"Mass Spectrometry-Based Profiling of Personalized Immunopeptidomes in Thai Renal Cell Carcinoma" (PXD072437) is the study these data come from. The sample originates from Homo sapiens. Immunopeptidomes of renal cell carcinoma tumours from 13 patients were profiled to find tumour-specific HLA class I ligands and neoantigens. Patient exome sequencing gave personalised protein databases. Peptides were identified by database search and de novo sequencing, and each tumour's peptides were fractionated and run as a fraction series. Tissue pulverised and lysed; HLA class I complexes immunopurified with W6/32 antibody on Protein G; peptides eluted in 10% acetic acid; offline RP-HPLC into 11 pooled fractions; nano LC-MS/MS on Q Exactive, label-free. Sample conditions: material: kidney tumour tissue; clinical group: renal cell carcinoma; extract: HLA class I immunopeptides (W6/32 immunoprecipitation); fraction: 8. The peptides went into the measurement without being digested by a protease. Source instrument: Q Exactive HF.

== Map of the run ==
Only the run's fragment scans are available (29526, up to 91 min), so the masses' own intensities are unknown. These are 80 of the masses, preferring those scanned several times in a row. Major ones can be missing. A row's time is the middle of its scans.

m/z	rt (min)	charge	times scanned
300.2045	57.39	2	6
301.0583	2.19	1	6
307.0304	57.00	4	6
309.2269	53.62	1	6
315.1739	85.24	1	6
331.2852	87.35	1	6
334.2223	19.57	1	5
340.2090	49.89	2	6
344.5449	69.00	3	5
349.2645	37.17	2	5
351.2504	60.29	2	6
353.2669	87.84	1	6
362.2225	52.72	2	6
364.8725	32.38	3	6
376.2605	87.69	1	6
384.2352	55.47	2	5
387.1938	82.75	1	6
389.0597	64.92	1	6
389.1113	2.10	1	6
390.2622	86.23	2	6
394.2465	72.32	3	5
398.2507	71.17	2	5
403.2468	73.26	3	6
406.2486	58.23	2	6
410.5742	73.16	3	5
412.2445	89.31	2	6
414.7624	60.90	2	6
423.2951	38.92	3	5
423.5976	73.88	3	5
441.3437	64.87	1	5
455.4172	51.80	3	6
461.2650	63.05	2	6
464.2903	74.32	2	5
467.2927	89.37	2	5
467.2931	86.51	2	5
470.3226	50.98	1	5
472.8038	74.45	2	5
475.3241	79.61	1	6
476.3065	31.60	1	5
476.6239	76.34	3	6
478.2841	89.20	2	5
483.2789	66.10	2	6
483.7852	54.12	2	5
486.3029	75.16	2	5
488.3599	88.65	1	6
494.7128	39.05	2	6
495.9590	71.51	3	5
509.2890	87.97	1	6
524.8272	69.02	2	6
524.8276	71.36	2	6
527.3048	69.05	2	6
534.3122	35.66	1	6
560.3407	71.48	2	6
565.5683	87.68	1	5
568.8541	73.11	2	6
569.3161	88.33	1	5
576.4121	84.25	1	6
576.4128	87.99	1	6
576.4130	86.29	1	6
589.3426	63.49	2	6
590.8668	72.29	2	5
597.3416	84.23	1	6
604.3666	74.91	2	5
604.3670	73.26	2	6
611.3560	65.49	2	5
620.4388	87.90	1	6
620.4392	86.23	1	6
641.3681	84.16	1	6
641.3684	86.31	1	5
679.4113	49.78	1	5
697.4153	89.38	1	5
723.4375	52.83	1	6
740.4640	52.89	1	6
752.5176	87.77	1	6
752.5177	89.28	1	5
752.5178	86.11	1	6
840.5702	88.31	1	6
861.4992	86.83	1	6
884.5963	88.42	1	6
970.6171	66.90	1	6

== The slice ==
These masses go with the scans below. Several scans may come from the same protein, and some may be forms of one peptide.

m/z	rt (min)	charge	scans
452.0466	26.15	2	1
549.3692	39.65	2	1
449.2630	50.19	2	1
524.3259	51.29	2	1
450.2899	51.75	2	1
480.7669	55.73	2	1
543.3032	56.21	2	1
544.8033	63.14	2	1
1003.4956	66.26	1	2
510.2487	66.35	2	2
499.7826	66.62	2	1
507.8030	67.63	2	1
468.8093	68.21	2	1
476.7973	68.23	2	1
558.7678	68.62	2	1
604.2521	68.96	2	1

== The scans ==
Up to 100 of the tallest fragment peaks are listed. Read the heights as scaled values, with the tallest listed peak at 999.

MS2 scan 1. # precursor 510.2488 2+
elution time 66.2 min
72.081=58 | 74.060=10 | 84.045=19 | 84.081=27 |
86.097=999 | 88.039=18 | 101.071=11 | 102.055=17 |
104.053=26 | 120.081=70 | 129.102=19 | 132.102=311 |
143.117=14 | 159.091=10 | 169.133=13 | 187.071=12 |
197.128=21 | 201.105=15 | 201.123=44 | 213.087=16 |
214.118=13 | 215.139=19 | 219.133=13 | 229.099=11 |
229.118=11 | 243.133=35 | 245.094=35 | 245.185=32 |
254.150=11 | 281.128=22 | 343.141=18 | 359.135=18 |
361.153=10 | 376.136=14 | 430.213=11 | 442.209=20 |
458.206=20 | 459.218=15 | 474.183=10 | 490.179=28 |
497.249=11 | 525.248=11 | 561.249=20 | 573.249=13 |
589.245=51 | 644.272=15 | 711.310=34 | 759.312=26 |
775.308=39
Annotated peaks:
* 132.102 = y1
* 245.185 = y2
* 229.099 = b2
* 376.136 = b3
* 490.179 = b4
* 589.245 = b5
* 775.308 = b7
* 525.248 = b5-CH4SO
* 711.310 = b7-CH4SO
* 201.105 = a2
* 561.249 = a5
* 187.071 = internal AD
* 201.123 = internal DL-CO
* 214.118 = internal NV
* 229.118 = internal DL
* 245.094 = internal PM[Oxidation]
* 359.135 = internal PM[Oxidation]N
* 361.153 = internal M[Oxidation]NV
* 458.206 = internal PM[Oxidation]NV
* 644.272 = internal PM[Oxidation]NVAD
* 72.081 = immonium V
* 86.097 = immonium L/I
* 88.039 = immonium D
* 104.053 = immonium M
Plausible peptides:
  MPM[Oxidation]NVADLI (prob. 60%)
  M[Oxidation]PMNVADLI (prob. 40%)
The fragments leave the site open.
Protein: Eukaryotic initiation factor 4A-II (EIF4A2, Q14240) (or a close relative)

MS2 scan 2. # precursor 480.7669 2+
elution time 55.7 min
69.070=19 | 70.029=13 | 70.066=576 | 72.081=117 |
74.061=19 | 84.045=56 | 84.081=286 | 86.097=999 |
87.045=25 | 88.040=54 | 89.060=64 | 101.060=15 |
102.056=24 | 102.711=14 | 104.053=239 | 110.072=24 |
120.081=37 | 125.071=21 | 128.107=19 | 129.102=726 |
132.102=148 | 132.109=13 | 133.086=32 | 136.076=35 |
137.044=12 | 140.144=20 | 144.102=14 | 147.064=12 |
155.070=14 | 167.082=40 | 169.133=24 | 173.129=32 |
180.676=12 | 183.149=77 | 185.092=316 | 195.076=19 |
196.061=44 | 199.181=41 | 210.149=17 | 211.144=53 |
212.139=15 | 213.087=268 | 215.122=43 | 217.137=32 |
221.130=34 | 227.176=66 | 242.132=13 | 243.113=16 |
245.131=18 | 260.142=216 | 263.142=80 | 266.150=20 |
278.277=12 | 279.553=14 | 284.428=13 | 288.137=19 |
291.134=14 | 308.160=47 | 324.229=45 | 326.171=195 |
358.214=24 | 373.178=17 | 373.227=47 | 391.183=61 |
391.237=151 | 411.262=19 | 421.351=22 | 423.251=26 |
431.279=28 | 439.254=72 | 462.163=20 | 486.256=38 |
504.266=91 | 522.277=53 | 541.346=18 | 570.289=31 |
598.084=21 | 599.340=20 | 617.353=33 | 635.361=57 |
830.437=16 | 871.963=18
Annotated peaks:
* 132.102 = y1
* 263.142 = y2
* 391.237 = y3
* 522.277 = y4
* 635.361 = y5
* 423.251 = y7^2
* 213.087 = b2
* 326.171 = b3
* 439.254 = b4
* 570.289 = b5
* 245.131 = y2-H2O
* 373.227 = y3-H2O
* 504.266 = y4-H2O
* 195.076 = b2-H2O
* 308.160 = b3-H2O
* 88.040 = a1
* 185.092 = a2
* 411.262 = a4
* 183.149 = internal PL-CO
* 199.181 = internal LL-CO
* 211.144 = internal PL
* 227.176 = internal LL
* 260.142 = internal MK
* 324.229 = internal PLL
* 358.214 = internal LLM
* 391.183 = internal MKM
* 70.066 = immonium P
* 84.081 = immonium K-NH3
* 86.097 = immonium L/I
* 104.053 = immonium M
Plausible peptides:
  DPLLMKMI (prob. 99%)
Protein: Kinesin-associated protein 3 (KIFAP3, Q92845)

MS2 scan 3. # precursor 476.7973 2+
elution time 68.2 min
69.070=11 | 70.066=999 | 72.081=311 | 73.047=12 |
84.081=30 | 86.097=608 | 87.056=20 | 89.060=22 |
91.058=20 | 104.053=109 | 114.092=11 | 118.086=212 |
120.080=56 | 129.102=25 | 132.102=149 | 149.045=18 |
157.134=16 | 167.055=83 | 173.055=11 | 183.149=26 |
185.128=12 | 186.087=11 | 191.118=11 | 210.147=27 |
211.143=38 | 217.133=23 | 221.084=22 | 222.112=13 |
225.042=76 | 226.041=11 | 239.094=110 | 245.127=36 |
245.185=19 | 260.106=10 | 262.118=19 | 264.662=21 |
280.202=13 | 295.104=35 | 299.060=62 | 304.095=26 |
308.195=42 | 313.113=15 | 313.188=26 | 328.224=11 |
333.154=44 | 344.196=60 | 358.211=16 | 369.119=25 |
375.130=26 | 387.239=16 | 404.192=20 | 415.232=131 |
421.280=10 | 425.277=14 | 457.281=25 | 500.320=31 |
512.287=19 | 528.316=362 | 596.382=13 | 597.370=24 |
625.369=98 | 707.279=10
Annotated peaks:
* 118.086 = y1
* 328.224 = y3
* 425.277 = y4
* 211.143 = b2
* 358.211 = b3
* 457.281 = b4
* 528.316 = b5
* 625.369 = b6
* 183.149 = a2
* 500.320 = a5
* 597.370 = a6
* 217.133 = internal PF-CO
* 245.127 = internal PF
* 308.195 = internal PPL
* 344.196 = internal PFV
* 415.232 = internal PFVA
* 512.287 = internal PFVAP
* 70.066 = immonium P
* 72.081 = immonium V
* 86.097 = immonium L/I
* 120.080 = immonium F
Plausible peptides:
  IPFVAPPLV (prob. 90%)
  PFLLGPPLV (prob. 5%)
The fragments do not clearly separate these candidates.
Protein: Transmembrane protein 69 (TMEM69, Q5SWH9)

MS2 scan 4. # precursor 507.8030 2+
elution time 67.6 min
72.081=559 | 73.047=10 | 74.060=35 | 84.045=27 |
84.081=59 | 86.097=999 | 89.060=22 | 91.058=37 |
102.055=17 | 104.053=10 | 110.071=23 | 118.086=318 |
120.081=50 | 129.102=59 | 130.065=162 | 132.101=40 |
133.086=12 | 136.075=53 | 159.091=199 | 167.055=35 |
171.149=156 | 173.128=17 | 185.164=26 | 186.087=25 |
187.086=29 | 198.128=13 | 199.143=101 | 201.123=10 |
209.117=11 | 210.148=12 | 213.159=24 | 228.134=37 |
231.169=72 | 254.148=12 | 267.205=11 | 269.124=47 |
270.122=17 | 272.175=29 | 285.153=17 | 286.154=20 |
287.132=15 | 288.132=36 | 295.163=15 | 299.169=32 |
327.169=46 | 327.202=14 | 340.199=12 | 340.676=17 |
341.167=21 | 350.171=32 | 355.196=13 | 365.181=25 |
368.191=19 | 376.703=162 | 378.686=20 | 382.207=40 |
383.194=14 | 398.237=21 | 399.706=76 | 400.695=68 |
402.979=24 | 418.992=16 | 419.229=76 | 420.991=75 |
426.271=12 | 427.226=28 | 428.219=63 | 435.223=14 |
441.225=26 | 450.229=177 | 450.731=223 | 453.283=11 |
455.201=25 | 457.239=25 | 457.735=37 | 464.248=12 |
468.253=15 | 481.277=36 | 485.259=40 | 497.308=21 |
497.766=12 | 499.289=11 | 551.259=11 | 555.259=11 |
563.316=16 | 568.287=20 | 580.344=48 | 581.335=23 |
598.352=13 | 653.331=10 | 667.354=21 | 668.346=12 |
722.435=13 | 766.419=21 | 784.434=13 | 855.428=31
Annotated peaks:
* 118.086 = y1
* 231.169 = y2
* 199.143 = b2
* 426.271 = b4
* 497.308 = b5
* 598.352 = b6
* 784.434 = b7
* 213.159 = y2-H2O
* 580.344 = b6-H2O
* 766.419 = b7-H2O
* 171.149 = a2
* 499.289 = prec-NH3^2
* 186.087 = internal NA
* 228.134 = internal LN
* 270.122 = internal TW-H2O
* 288.132 = internal TW
* 299.169 = internal LNA
* 327.202 = internal VLN
* 398.237 = internal VLNA
* 72.081 = immonium V
* 74.060 = immonium T
* 86.097 = immonium L/I
* 159.091 = immonium W
Plausible peptides:
  VVLNATWLV (prob. 99%)
Protein: Stearoyl-CoA desaturase (SCD, O00767)

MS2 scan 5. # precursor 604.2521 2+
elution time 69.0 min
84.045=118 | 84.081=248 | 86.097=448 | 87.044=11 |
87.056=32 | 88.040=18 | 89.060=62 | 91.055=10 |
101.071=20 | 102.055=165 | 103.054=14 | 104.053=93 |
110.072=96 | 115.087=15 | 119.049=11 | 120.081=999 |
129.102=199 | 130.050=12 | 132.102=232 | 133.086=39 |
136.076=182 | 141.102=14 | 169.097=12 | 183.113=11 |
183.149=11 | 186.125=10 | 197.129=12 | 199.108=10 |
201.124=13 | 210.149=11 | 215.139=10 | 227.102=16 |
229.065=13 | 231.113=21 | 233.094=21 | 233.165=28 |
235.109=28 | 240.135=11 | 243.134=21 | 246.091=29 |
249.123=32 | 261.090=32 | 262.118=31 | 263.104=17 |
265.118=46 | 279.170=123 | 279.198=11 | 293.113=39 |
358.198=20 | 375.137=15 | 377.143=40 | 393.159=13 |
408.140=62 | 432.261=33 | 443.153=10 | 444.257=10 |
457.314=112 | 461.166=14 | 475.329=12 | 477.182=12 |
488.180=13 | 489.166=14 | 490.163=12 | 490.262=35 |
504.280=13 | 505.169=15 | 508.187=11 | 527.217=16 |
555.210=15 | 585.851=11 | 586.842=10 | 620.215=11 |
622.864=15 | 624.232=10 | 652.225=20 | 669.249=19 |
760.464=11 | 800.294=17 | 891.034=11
Annotated peaks:
* 132.102 = y1
* 279.170 = y2
* 293.113 = b2
* 408.140 = b3
* 555.210 = b4
* 669.249 = b5
* 800.294 = b6
* 652.225 = b5-NH3
* 265.118 = a2
* 527.217 = a4
* 233.094 = internal ME-CO
* 235.109 = internal DF-CO
* 246.091 = internal NM
* 261.090 = internal ME
* 262.118 = internal FN
* 263.104 = internal DF
* 377.143 = internal DFN
* 393.159 = internal FNM
* 508.187 = internal DFNM
* 84.045 = immonium E-H2O
* 86.097 = immonium L/I
* 87.056 = immonium N
* 88.040 = immonium D
* 102.055 = immonium E
* 104.053 = immonium M
* 120.081 = immonium F
* 136.076 = immonium Y
Plausible peptides:
  YEDFNMEFL (prob. 99%)
Protein: 3 beta-hydroxysteroid dehydrogenase type 7 (HSD3B7, Q9H2F3)

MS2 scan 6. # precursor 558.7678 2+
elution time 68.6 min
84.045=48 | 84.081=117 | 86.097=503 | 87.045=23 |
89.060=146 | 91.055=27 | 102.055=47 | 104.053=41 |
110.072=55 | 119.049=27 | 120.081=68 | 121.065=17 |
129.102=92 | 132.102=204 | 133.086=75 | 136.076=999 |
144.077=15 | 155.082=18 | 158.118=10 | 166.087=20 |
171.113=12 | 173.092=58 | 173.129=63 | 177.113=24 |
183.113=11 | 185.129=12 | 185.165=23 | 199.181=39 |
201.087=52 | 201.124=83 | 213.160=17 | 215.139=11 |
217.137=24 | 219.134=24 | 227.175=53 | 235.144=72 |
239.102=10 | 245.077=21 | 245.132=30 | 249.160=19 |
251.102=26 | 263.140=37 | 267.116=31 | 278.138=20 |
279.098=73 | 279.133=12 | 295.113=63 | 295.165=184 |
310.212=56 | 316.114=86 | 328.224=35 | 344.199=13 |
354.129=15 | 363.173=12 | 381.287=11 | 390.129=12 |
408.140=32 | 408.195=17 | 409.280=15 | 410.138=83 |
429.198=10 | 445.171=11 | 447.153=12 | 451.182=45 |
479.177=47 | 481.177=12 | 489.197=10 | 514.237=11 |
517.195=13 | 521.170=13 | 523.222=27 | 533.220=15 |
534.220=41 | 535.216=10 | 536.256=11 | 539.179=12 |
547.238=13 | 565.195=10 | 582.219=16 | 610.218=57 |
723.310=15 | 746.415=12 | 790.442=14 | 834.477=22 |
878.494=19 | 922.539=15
Annotated peaks:
* 132.102 = y1
* 295.165 = y2
* 201.087 = b2
* 316.114 = b3
* 479.177 = b4
* 610.218 = b5
* 173.092 = a2
* 451.182 = a4
* 582.219 = a5
* 185.165 = internal IV-CO
* 213.160 = internal IV
* 217.137 = internal MI-CO
* 235.144 = internal VY-CO
* 245.077 = internal ED
* 245.132 = internal MI
* 251.102 = internal DY-CO
* 263.140 = internal VY
* 267.116 = internal YM-CO
* 279.098 = internal DY
* 295.113 = internal YM
* 344.199 = internal MIV
* 390.129 = internal EDY-H2O
* 408.140 = internal EDY
* 408.195 = internal YMI
* 410.138 = internal DYM
* 523.222 = internal DYMI
* 539.179 = internal EDYM
* 84.045 = immonium E-H2O
* 86.097 = immonium L/I
* 102.055 = immonium E
* 104.053 = immonium M
* 136.076 = immonium Y
Plausible peptides:
  AEDYMIVYL (prob. 99%)
Protein: Caytaxin (ATCAY, Q86WG3) (or a close relative)

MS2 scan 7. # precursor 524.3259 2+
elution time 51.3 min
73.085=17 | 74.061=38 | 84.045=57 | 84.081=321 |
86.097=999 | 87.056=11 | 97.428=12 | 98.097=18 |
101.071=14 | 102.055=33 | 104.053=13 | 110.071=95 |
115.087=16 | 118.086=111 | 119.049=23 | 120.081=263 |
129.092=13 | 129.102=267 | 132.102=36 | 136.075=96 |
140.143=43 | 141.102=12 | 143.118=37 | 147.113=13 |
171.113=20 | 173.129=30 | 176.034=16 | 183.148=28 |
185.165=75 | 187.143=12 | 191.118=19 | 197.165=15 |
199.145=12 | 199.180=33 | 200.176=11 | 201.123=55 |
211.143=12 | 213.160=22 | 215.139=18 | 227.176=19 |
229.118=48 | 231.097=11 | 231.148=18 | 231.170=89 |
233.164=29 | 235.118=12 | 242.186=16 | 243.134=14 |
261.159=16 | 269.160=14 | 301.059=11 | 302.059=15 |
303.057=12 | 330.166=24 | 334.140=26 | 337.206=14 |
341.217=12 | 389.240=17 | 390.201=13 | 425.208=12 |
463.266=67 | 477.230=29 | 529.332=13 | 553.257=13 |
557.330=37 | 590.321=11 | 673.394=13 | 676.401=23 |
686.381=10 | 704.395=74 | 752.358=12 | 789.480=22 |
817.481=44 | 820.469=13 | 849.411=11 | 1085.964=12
Annotated peaks:
* 118.086 = y1
* 231.170 = y2
* 557.330 = b5
* 704.395 = b6
* 817.481 = b7
* 213.160 = y2-H2O
* 211.143 = b2-NH3
* 686.381 = b6-H2O
* 200.176 = a2
* 529.332 = a5
* 676.401 = a6
* 173.129 = internal VT-CO
* 199.180 = internal IL-CO
* 201.123 = internal VT
* 227.176 = internal IL
* 229.118 = internal EV
* 231.097 = internal TE
* 233.164 = internal FI-CO
* 261.159 = internal FI
* 330.166 = internal VTE
* 477.230 = internal TEVF
* 74.061 = immonium T
* 84.045 = immonium E-H2O
* 84.081 = immonium K-NH3
* 86.097 = immonium L/I
* 102.055 = immonium E
* 120.081 = immonium F
Plausible peptides:
  KVTEVFILV (prob. 99%)
Protein: Solute carrier family 41 member 1 (SLC41A1, Q8IVJ1) (or a close relative)

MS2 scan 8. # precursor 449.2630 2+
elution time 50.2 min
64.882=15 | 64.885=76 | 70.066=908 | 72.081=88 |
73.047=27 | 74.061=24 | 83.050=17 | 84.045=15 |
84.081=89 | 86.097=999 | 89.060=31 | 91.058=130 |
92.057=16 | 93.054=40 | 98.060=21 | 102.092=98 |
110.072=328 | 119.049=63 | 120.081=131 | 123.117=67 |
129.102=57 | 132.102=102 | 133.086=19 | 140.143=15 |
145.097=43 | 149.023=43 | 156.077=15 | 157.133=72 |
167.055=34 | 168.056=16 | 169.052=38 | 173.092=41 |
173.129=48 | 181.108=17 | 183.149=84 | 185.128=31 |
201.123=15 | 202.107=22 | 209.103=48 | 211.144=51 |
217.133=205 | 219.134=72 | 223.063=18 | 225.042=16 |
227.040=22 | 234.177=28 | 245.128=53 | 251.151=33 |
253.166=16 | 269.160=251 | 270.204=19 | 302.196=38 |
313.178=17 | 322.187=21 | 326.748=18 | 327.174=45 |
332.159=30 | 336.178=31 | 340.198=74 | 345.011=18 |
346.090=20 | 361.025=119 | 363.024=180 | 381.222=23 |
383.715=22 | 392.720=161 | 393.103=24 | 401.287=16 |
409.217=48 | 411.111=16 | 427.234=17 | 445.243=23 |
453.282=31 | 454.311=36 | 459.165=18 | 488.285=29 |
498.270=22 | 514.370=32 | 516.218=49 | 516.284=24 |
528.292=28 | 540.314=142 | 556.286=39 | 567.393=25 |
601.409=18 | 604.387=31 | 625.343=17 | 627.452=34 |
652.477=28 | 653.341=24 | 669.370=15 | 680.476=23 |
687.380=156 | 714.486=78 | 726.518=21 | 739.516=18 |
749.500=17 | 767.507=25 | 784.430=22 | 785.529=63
Annotated peaks:
* 132.102 = y1
* 269.160 = y2
* 340.198 = y3
* 453.282 = y4
* 540.314 = y5
* 687.380 = y6
* 784.430 = y7
* 392.720 = y7^2
* 211.144 = b2
* 445.243 = b4
* 383.715 = b7^2
* 251.151 = y2-H2O
* 322.187 = y3-H2O
* 669.370 = y6-H2O
* 427.234 = b4-H2O
* 183.149 = a2
* 157.133 = internal LA-CO
* 173.129 = internal SL-CO
* 181.108 = internal AH-CO
* 185.128 = internal LA
* 201.123 = internal SL
* 209.103 = internal AH
* 217.133 = internal PF-CO
* 245.128 = internal PF
* 332.159 = internal PFS
* 409.217 = internal SLAH
* 516.284 = internal PFSLA
* 653.341 = internal PFSLAH
* 70.066 = immonium P
* 86.097 = immonium L/I
* 110.072 = immonium H
* 120.081 = immonium F
Plausible peptides:
  LPFSLAHL (prob. 99%)
Protein: C3a anaphylatoxin chemotactic receptor (C3AR1, Q16581)

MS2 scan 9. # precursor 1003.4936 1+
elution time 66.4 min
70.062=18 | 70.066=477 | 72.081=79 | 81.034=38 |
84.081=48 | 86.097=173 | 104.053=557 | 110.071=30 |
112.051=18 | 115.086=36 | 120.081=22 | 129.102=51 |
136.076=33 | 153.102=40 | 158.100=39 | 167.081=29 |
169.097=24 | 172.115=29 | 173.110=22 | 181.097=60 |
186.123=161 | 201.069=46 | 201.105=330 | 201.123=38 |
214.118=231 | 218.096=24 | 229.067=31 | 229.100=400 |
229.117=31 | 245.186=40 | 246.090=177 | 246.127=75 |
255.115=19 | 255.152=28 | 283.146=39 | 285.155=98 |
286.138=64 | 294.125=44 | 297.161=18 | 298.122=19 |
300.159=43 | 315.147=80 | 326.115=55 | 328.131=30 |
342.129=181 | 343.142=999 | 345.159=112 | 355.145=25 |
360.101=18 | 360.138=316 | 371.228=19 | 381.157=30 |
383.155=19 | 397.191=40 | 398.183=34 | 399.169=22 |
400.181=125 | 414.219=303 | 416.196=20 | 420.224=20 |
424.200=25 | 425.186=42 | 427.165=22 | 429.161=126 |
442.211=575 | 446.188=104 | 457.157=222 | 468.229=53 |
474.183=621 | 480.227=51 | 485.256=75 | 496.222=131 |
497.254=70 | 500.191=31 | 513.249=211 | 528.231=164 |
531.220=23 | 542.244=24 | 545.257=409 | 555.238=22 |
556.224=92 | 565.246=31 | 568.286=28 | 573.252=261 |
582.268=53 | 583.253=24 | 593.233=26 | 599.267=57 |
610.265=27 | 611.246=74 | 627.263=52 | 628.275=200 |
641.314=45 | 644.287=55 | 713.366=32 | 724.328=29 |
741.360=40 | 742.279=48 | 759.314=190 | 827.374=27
Annotated peaks:
* 245.186 = y2
* 229.100 = b2
* 360.138 = b3
* 474.183 = b4
* 573.252 = b5
* 644.287 = b6
* 759.314 = b7
* 457.157 = b4-NH3
* 555.238 = b5-H2O
* 556.224 = b5-NH3
* 627.263 = b6-NH3
* 201.105 = a2
* 446.188 = a4
* 545.257 = a5
* 285.155 = internal NVA
* 286.138 = internal VAD
* 343.142 = internal PMN
* 345.159 = internal MNV
* 400.181 = internal NVAD
* 416.196 = internal MNVA
* 442.211 = internal PMNV
* 513.249 = internal PMNVA
* 628.275 = internal PMNVAD
* 70.066 = immonium P
* 72.081 = immonium V
* 86.097 = immonium L/I
* 104.053 = immonium M
Plausible peptides:
  MPMNVADLI (prob. 99%)
Protein: Eukaryotic initiation factor 4A-II (EIF4A2, Q14240) (or a close relative)

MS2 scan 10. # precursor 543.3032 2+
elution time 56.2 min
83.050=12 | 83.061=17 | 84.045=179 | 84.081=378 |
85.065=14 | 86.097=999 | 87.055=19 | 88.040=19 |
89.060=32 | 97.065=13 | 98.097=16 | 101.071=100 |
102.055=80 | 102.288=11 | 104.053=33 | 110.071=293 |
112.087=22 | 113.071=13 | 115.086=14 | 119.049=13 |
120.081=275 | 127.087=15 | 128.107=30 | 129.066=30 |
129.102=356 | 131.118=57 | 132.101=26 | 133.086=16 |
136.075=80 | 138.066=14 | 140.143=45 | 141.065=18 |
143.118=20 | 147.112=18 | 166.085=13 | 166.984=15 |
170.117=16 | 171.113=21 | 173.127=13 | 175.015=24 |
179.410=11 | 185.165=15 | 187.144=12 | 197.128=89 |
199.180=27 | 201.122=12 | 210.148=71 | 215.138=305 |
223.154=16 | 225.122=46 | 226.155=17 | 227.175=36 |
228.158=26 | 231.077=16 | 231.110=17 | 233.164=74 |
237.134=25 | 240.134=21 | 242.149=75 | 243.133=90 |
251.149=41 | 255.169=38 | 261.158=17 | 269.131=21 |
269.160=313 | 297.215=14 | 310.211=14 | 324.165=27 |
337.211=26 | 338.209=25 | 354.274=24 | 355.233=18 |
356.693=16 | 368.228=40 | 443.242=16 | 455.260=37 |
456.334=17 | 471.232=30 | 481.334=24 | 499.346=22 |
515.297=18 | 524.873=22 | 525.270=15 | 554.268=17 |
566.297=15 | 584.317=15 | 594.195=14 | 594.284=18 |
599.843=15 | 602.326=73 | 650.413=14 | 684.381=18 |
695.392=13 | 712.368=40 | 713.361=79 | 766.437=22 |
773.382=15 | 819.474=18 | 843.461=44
Annotated peaks:
* 132.101 = y1
* 269.160 = y2
* 368.228 = y3
* 455.260 = y4
* 602.326 = y5
* 843.461 = y7
* 243.133 = b2
* 251.149 = y2-H2O
* 584.317 = y5-H2O
* 712.368 = y6-H2O
* 713.361 = y6-NH3
* 356.693 = y6-H2O^2
* 225.122 = b2-H2O
* 338.209 = b3-H2O
* 102.055 = a1
* 215.138 = a2
* 199.180 = internal LL-CO
* 227.175 = internal LL
* 237.134 = internal VH
* 242.149 = internal LQ
* 324.165 = internal SVH
* 355.233 = internal LLQ
* 471.232 = internal FSVH
* 84.045 = immonium E-H2O
* 86.097 = immonium L/I
* 101.071 = immonium Q
* 110.071 = immonium H
* 120.081 = immonium F
Plausible peptides:
  ELLQFSVHL (prob. 99%)
Protein: Angiopoietin-related protein 4 (ANGPTL4, Q9BY76)

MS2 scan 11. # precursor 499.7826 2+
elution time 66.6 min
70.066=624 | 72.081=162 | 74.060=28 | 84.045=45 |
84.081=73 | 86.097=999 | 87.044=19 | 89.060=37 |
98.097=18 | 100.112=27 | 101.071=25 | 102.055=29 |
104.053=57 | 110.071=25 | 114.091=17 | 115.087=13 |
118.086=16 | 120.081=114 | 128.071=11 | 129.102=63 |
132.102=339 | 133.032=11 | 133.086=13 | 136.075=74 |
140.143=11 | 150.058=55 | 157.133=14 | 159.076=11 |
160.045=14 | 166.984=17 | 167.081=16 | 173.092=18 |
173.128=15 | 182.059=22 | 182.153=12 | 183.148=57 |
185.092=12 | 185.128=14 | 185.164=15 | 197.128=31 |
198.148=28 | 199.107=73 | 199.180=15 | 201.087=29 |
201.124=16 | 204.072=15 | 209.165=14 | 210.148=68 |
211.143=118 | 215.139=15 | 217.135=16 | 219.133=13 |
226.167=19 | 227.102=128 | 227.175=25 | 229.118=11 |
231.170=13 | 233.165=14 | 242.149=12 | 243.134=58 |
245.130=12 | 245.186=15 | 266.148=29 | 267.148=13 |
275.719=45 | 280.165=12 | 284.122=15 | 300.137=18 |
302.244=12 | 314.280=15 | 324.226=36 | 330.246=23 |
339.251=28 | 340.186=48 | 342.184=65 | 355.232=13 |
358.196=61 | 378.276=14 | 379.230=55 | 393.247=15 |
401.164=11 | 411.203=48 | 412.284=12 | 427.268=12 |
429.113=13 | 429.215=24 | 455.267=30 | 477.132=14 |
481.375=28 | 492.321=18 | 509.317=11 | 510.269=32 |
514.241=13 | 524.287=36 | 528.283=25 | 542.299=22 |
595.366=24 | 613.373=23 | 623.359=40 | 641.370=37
Annotated peaks:
* 132.102 = y1
* 358.196 = y3
* 211.143 = b2
* 324.226 = b3
* 455.267 = b4
* 542.299 = b5
* 641.370 = b6
* 114.091 = y1-H2O
* 243.134 = y2-H2O
* 340.186 = y3-H2O
* 524.287 = b5-H2O
* 623.359 = b6-H2O
* 183.148 = a2
* 613.373 = a6
* 197.128 = internal VP
* 199.107 = internal PE-CO
* 217.135 = internal LM-CO
* 227.102 = internal PE
* 245.130 = internal LM
* 342.184 = internal PLM
* 429.215 = internal PLMS
* 528.283 = internal PLMSV
* 70.066 = immonium P
* 72.081 = immonium V
* 84.045 = immonium E-H2O
* 86.097 = immonium L/I
* 102.055 = immonium E
* 104.053 = immonium M
Plausible peptides:
  LPLMSVPEI (prob. 99%)
Protein: Galactose-1-phosphate uridylyltransferase (GALT, P07902)

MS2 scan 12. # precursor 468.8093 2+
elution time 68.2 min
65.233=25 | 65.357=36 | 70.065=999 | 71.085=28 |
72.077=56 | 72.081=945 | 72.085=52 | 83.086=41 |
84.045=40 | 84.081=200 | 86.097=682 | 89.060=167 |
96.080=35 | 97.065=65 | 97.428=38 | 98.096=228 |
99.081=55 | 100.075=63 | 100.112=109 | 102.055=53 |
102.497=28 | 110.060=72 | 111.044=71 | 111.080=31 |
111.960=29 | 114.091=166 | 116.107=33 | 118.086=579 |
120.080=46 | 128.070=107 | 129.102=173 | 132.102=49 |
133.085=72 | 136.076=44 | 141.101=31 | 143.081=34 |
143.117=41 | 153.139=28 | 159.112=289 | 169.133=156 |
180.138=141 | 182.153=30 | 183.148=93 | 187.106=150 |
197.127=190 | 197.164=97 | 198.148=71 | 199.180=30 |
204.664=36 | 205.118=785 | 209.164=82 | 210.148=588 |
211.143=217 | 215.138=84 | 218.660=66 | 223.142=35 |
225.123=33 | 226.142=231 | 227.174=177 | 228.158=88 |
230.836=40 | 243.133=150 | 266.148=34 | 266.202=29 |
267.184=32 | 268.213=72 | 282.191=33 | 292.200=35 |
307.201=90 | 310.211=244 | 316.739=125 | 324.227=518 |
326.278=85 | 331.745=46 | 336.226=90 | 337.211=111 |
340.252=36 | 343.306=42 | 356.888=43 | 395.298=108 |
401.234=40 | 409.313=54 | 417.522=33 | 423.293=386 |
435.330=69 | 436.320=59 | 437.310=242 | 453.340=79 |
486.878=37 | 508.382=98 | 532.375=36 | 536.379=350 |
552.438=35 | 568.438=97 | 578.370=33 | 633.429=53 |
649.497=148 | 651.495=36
Annotated peaks:
* 118.086 = y1
* 205.118 = y2
* 401.234 = y4
* 197.127 = b2
* 310.211 = b3
* 423.293 = b4
* 536.379 = b5
* 633.429 = b6
* 100.075 = y1-H2O
* 187.106 = y2-H2O
* 292.200 = b3-H2O
* 169.133 = a2
* 395.298 = a4
* 508.382 = a5
* 183.148 = internal PL-CO
* 199.180 = internal LI-CO
* 211.143 = internal PL
* 227.174 = internal LI
* 324.227 = internal PLI
* 437.310 = internal PLII
* 70.065 = immonium P
* 72.081 = immonium V
* 86.097 = immonium L/I
Plausible peptides:
  VPLIIPVSV (prob. 99%)
Protein: Mitotic deacetylase-associated SANT domain protein (MIDEAS, Q6PJG2)

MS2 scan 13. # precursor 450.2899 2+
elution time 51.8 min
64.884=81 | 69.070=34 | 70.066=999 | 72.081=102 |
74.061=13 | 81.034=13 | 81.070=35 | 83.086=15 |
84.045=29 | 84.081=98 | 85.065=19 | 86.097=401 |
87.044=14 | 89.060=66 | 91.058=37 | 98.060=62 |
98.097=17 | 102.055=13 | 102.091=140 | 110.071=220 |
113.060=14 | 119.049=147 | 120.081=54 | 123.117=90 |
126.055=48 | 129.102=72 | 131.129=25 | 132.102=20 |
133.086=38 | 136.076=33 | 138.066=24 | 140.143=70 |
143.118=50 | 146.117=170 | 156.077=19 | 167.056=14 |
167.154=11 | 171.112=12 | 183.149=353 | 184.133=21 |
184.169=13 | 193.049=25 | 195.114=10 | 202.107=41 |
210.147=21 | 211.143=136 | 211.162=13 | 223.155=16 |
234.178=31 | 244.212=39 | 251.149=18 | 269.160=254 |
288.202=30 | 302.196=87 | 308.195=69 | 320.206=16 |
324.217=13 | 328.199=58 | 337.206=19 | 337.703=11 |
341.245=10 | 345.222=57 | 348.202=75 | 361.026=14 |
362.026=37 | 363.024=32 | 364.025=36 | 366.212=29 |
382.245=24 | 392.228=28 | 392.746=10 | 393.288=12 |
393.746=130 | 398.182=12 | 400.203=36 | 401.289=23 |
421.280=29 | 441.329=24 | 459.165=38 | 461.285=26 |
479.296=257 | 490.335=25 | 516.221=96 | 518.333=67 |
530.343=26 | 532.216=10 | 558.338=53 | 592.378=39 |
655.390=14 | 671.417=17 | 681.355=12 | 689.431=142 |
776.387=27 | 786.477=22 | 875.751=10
Annotated peaks:
* 132.102 = y1
* 269.160 = y2
* 382.245 = y3
* 479.296 = y4
* 592.378 = y5
* 689.431 = y6
* 345.222 = y6^2
* 786.477 = y7
* 393.746 = y7^2
* 211.143 = b2
* 308.195 = b3
* 421.280 = b4
* 518.333 = b5
* 251.149 = y2-H2O
* 461.285 = y4-H2O
* 183.149 = a2
* 393.288 = a4
* 490.335 = a5
* 195.114 = internal PP
* 348.202 = internal PLH
* 558.338 = internal PLPLH
* 655.390 = internal PPLPLH
* 70.066 = immonium P
* 86.097 = immonium L/I
* 110.071 = immonium H
Plausible peptides:
  LPPLPLHI (prob. 99%)
Protein: Phosphatase and actin regulator 4 (PHACTR4, Q8IZ21)

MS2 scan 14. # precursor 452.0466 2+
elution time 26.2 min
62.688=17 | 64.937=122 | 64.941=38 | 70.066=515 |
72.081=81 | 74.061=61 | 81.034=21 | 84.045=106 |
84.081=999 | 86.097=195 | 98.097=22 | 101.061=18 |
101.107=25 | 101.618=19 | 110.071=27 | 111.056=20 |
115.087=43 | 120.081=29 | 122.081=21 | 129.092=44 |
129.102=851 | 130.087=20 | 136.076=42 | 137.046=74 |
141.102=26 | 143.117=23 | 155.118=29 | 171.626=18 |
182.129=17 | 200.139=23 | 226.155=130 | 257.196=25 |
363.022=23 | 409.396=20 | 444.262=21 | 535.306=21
Annotated peaks: -
Plausible peptides: none found

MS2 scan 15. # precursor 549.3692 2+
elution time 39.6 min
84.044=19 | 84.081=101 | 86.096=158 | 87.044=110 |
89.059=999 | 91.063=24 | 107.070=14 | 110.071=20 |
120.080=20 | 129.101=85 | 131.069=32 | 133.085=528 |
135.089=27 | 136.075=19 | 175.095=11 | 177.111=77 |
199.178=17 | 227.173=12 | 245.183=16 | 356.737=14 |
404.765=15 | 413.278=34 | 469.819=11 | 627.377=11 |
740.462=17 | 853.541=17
Annotated peaks:
* 245.183 = y2
* 627.377 = b5
* 740.462 = b6
* 853.541 = b7
* 227.173 = y2-H2O
* 84.044 = immonium E-H2O
* 84.081 = immonium K-NH3
* 86.096 = immonium L/I
Plausible peptides:
  KEQKLLILL (prob. 80%)
Protein: Fibrocystin (PKHD1, P08F94), if the peptide is right

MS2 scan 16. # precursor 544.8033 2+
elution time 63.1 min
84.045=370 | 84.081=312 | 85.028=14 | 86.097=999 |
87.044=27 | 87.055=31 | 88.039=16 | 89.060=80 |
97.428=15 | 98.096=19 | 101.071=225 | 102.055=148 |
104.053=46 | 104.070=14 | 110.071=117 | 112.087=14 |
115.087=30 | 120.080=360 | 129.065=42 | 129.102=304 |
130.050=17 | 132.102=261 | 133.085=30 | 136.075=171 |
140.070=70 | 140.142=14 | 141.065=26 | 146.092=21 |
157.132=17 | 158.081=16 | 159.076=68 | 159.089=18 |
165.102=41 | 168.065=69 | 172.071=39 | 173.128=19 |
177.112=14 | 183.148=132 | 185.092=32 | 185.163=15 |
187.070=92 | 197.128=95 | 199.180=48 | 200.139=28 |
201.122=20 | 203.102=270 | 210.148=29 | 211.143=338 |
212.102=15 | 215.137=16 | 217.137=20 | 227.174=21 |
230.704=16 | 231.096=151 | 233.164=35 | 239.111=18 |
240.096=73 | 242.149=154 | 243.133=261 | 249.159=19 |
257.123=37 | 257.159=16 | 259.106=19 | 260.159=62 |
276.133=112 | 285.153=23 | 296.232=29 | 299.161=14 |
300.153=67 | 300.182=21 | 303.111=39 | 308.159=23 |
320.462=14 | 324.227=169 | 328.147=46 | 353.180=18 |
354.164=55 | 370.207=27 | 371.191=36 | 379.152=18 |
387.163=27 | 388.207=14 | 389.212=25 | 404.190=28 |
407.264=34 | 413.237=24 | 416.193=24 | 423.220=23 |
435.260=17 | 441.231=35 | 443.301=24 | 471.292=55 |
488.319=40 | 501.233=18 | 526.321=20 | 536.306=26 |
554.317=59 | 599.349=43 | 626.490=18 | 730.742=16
Annotated peaks:
* 132.102 = y1
* 260.159 = y2
* 231.096 = b2
* 328.147 = b3
* 441.231 = b4
* 554.317 = b5
* 242.149 = y2-H2O
* 243.133 = y2-NH3
* 370.207 = y3-H2O
* 371.191 = y3-NH3
* 423.220 = b4-H2O
* 536.306 = b5-H2O
* 203.102 = a2
* 300.153 = a3
* 413.237 = a4
* 526.321 = a5
* 324.227 = internal PLI
* 404.190 = internal FQQ
* 471.292 = internal PLIF
* 599.349 = internal PLIFQ
* 84.045 = immonium E-H2O
* 86.097 = immonium L/I
* 101.071 = immonium Q
* 102.055 = immonium E
* 120.080 = immonium F
Plausible peptides:
  TEPLIFQQL (prob. 99%)
Protein: DNA polymerase delta catalytic subunit (POLD1, P28340)

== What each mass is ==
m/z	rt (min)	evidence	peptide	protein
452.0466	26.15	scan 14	unknown	-
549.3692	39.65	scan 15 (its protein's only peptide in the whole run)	KEQKLLILL (uncertain)	PKHD1, if the peptide is right (rests on one peptide)
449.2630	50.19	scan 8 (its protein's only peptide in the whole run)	LPFSLAHL	C3AR1 (rests on one peptide)
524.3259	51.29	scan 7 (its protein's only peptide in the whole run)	KVTEVFILV	SLC41A1 (or a close relative) (rests on one peptide)
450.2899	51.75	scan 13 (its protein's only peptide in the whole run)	LPPLPLHI	PHACTR4 (rests on one peptide)
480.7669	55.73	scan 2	DPLLMKMI	KIFAP3
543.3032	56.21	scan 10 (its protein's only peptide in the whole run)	ELLQFSVHL	ANGPTL4 (rests on one peptide)
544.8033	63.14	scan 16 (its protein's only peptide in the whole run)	TEPLIFQQL	POLD1 (rests on one peptide)
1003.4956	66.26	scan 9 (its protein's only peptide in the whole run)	MPMNVADLI	EIF4A2 (or a close relative) (rests on one peptide)
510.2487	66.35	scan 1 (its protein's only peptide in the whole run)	MPM[Oxidation]NVADLI (site uncertain)	EIF4A2 (or a close relative) (rests on one peptide)
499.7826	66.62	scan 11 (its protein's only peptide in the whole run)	LPLMSVPEI	GALT (rests on one peptide)
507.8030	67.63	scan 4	VVLNATWLV	SCD
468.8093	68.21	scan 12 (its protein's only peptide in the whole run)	VPLIIPVSV	MIDEAS (rests on one peptide)
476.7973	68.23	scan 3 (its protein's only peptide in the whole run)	IPFVAPPLV	TMEM69 (rests on one peptide)
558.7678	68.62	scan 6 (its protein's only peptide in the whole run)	AEDYMIVYL	ATCAY (or a close relative) (rests on one peptide)
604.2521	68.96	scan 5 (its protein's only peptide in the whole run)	YEDFNMEFL	HSD3B7 (rests on one peptide)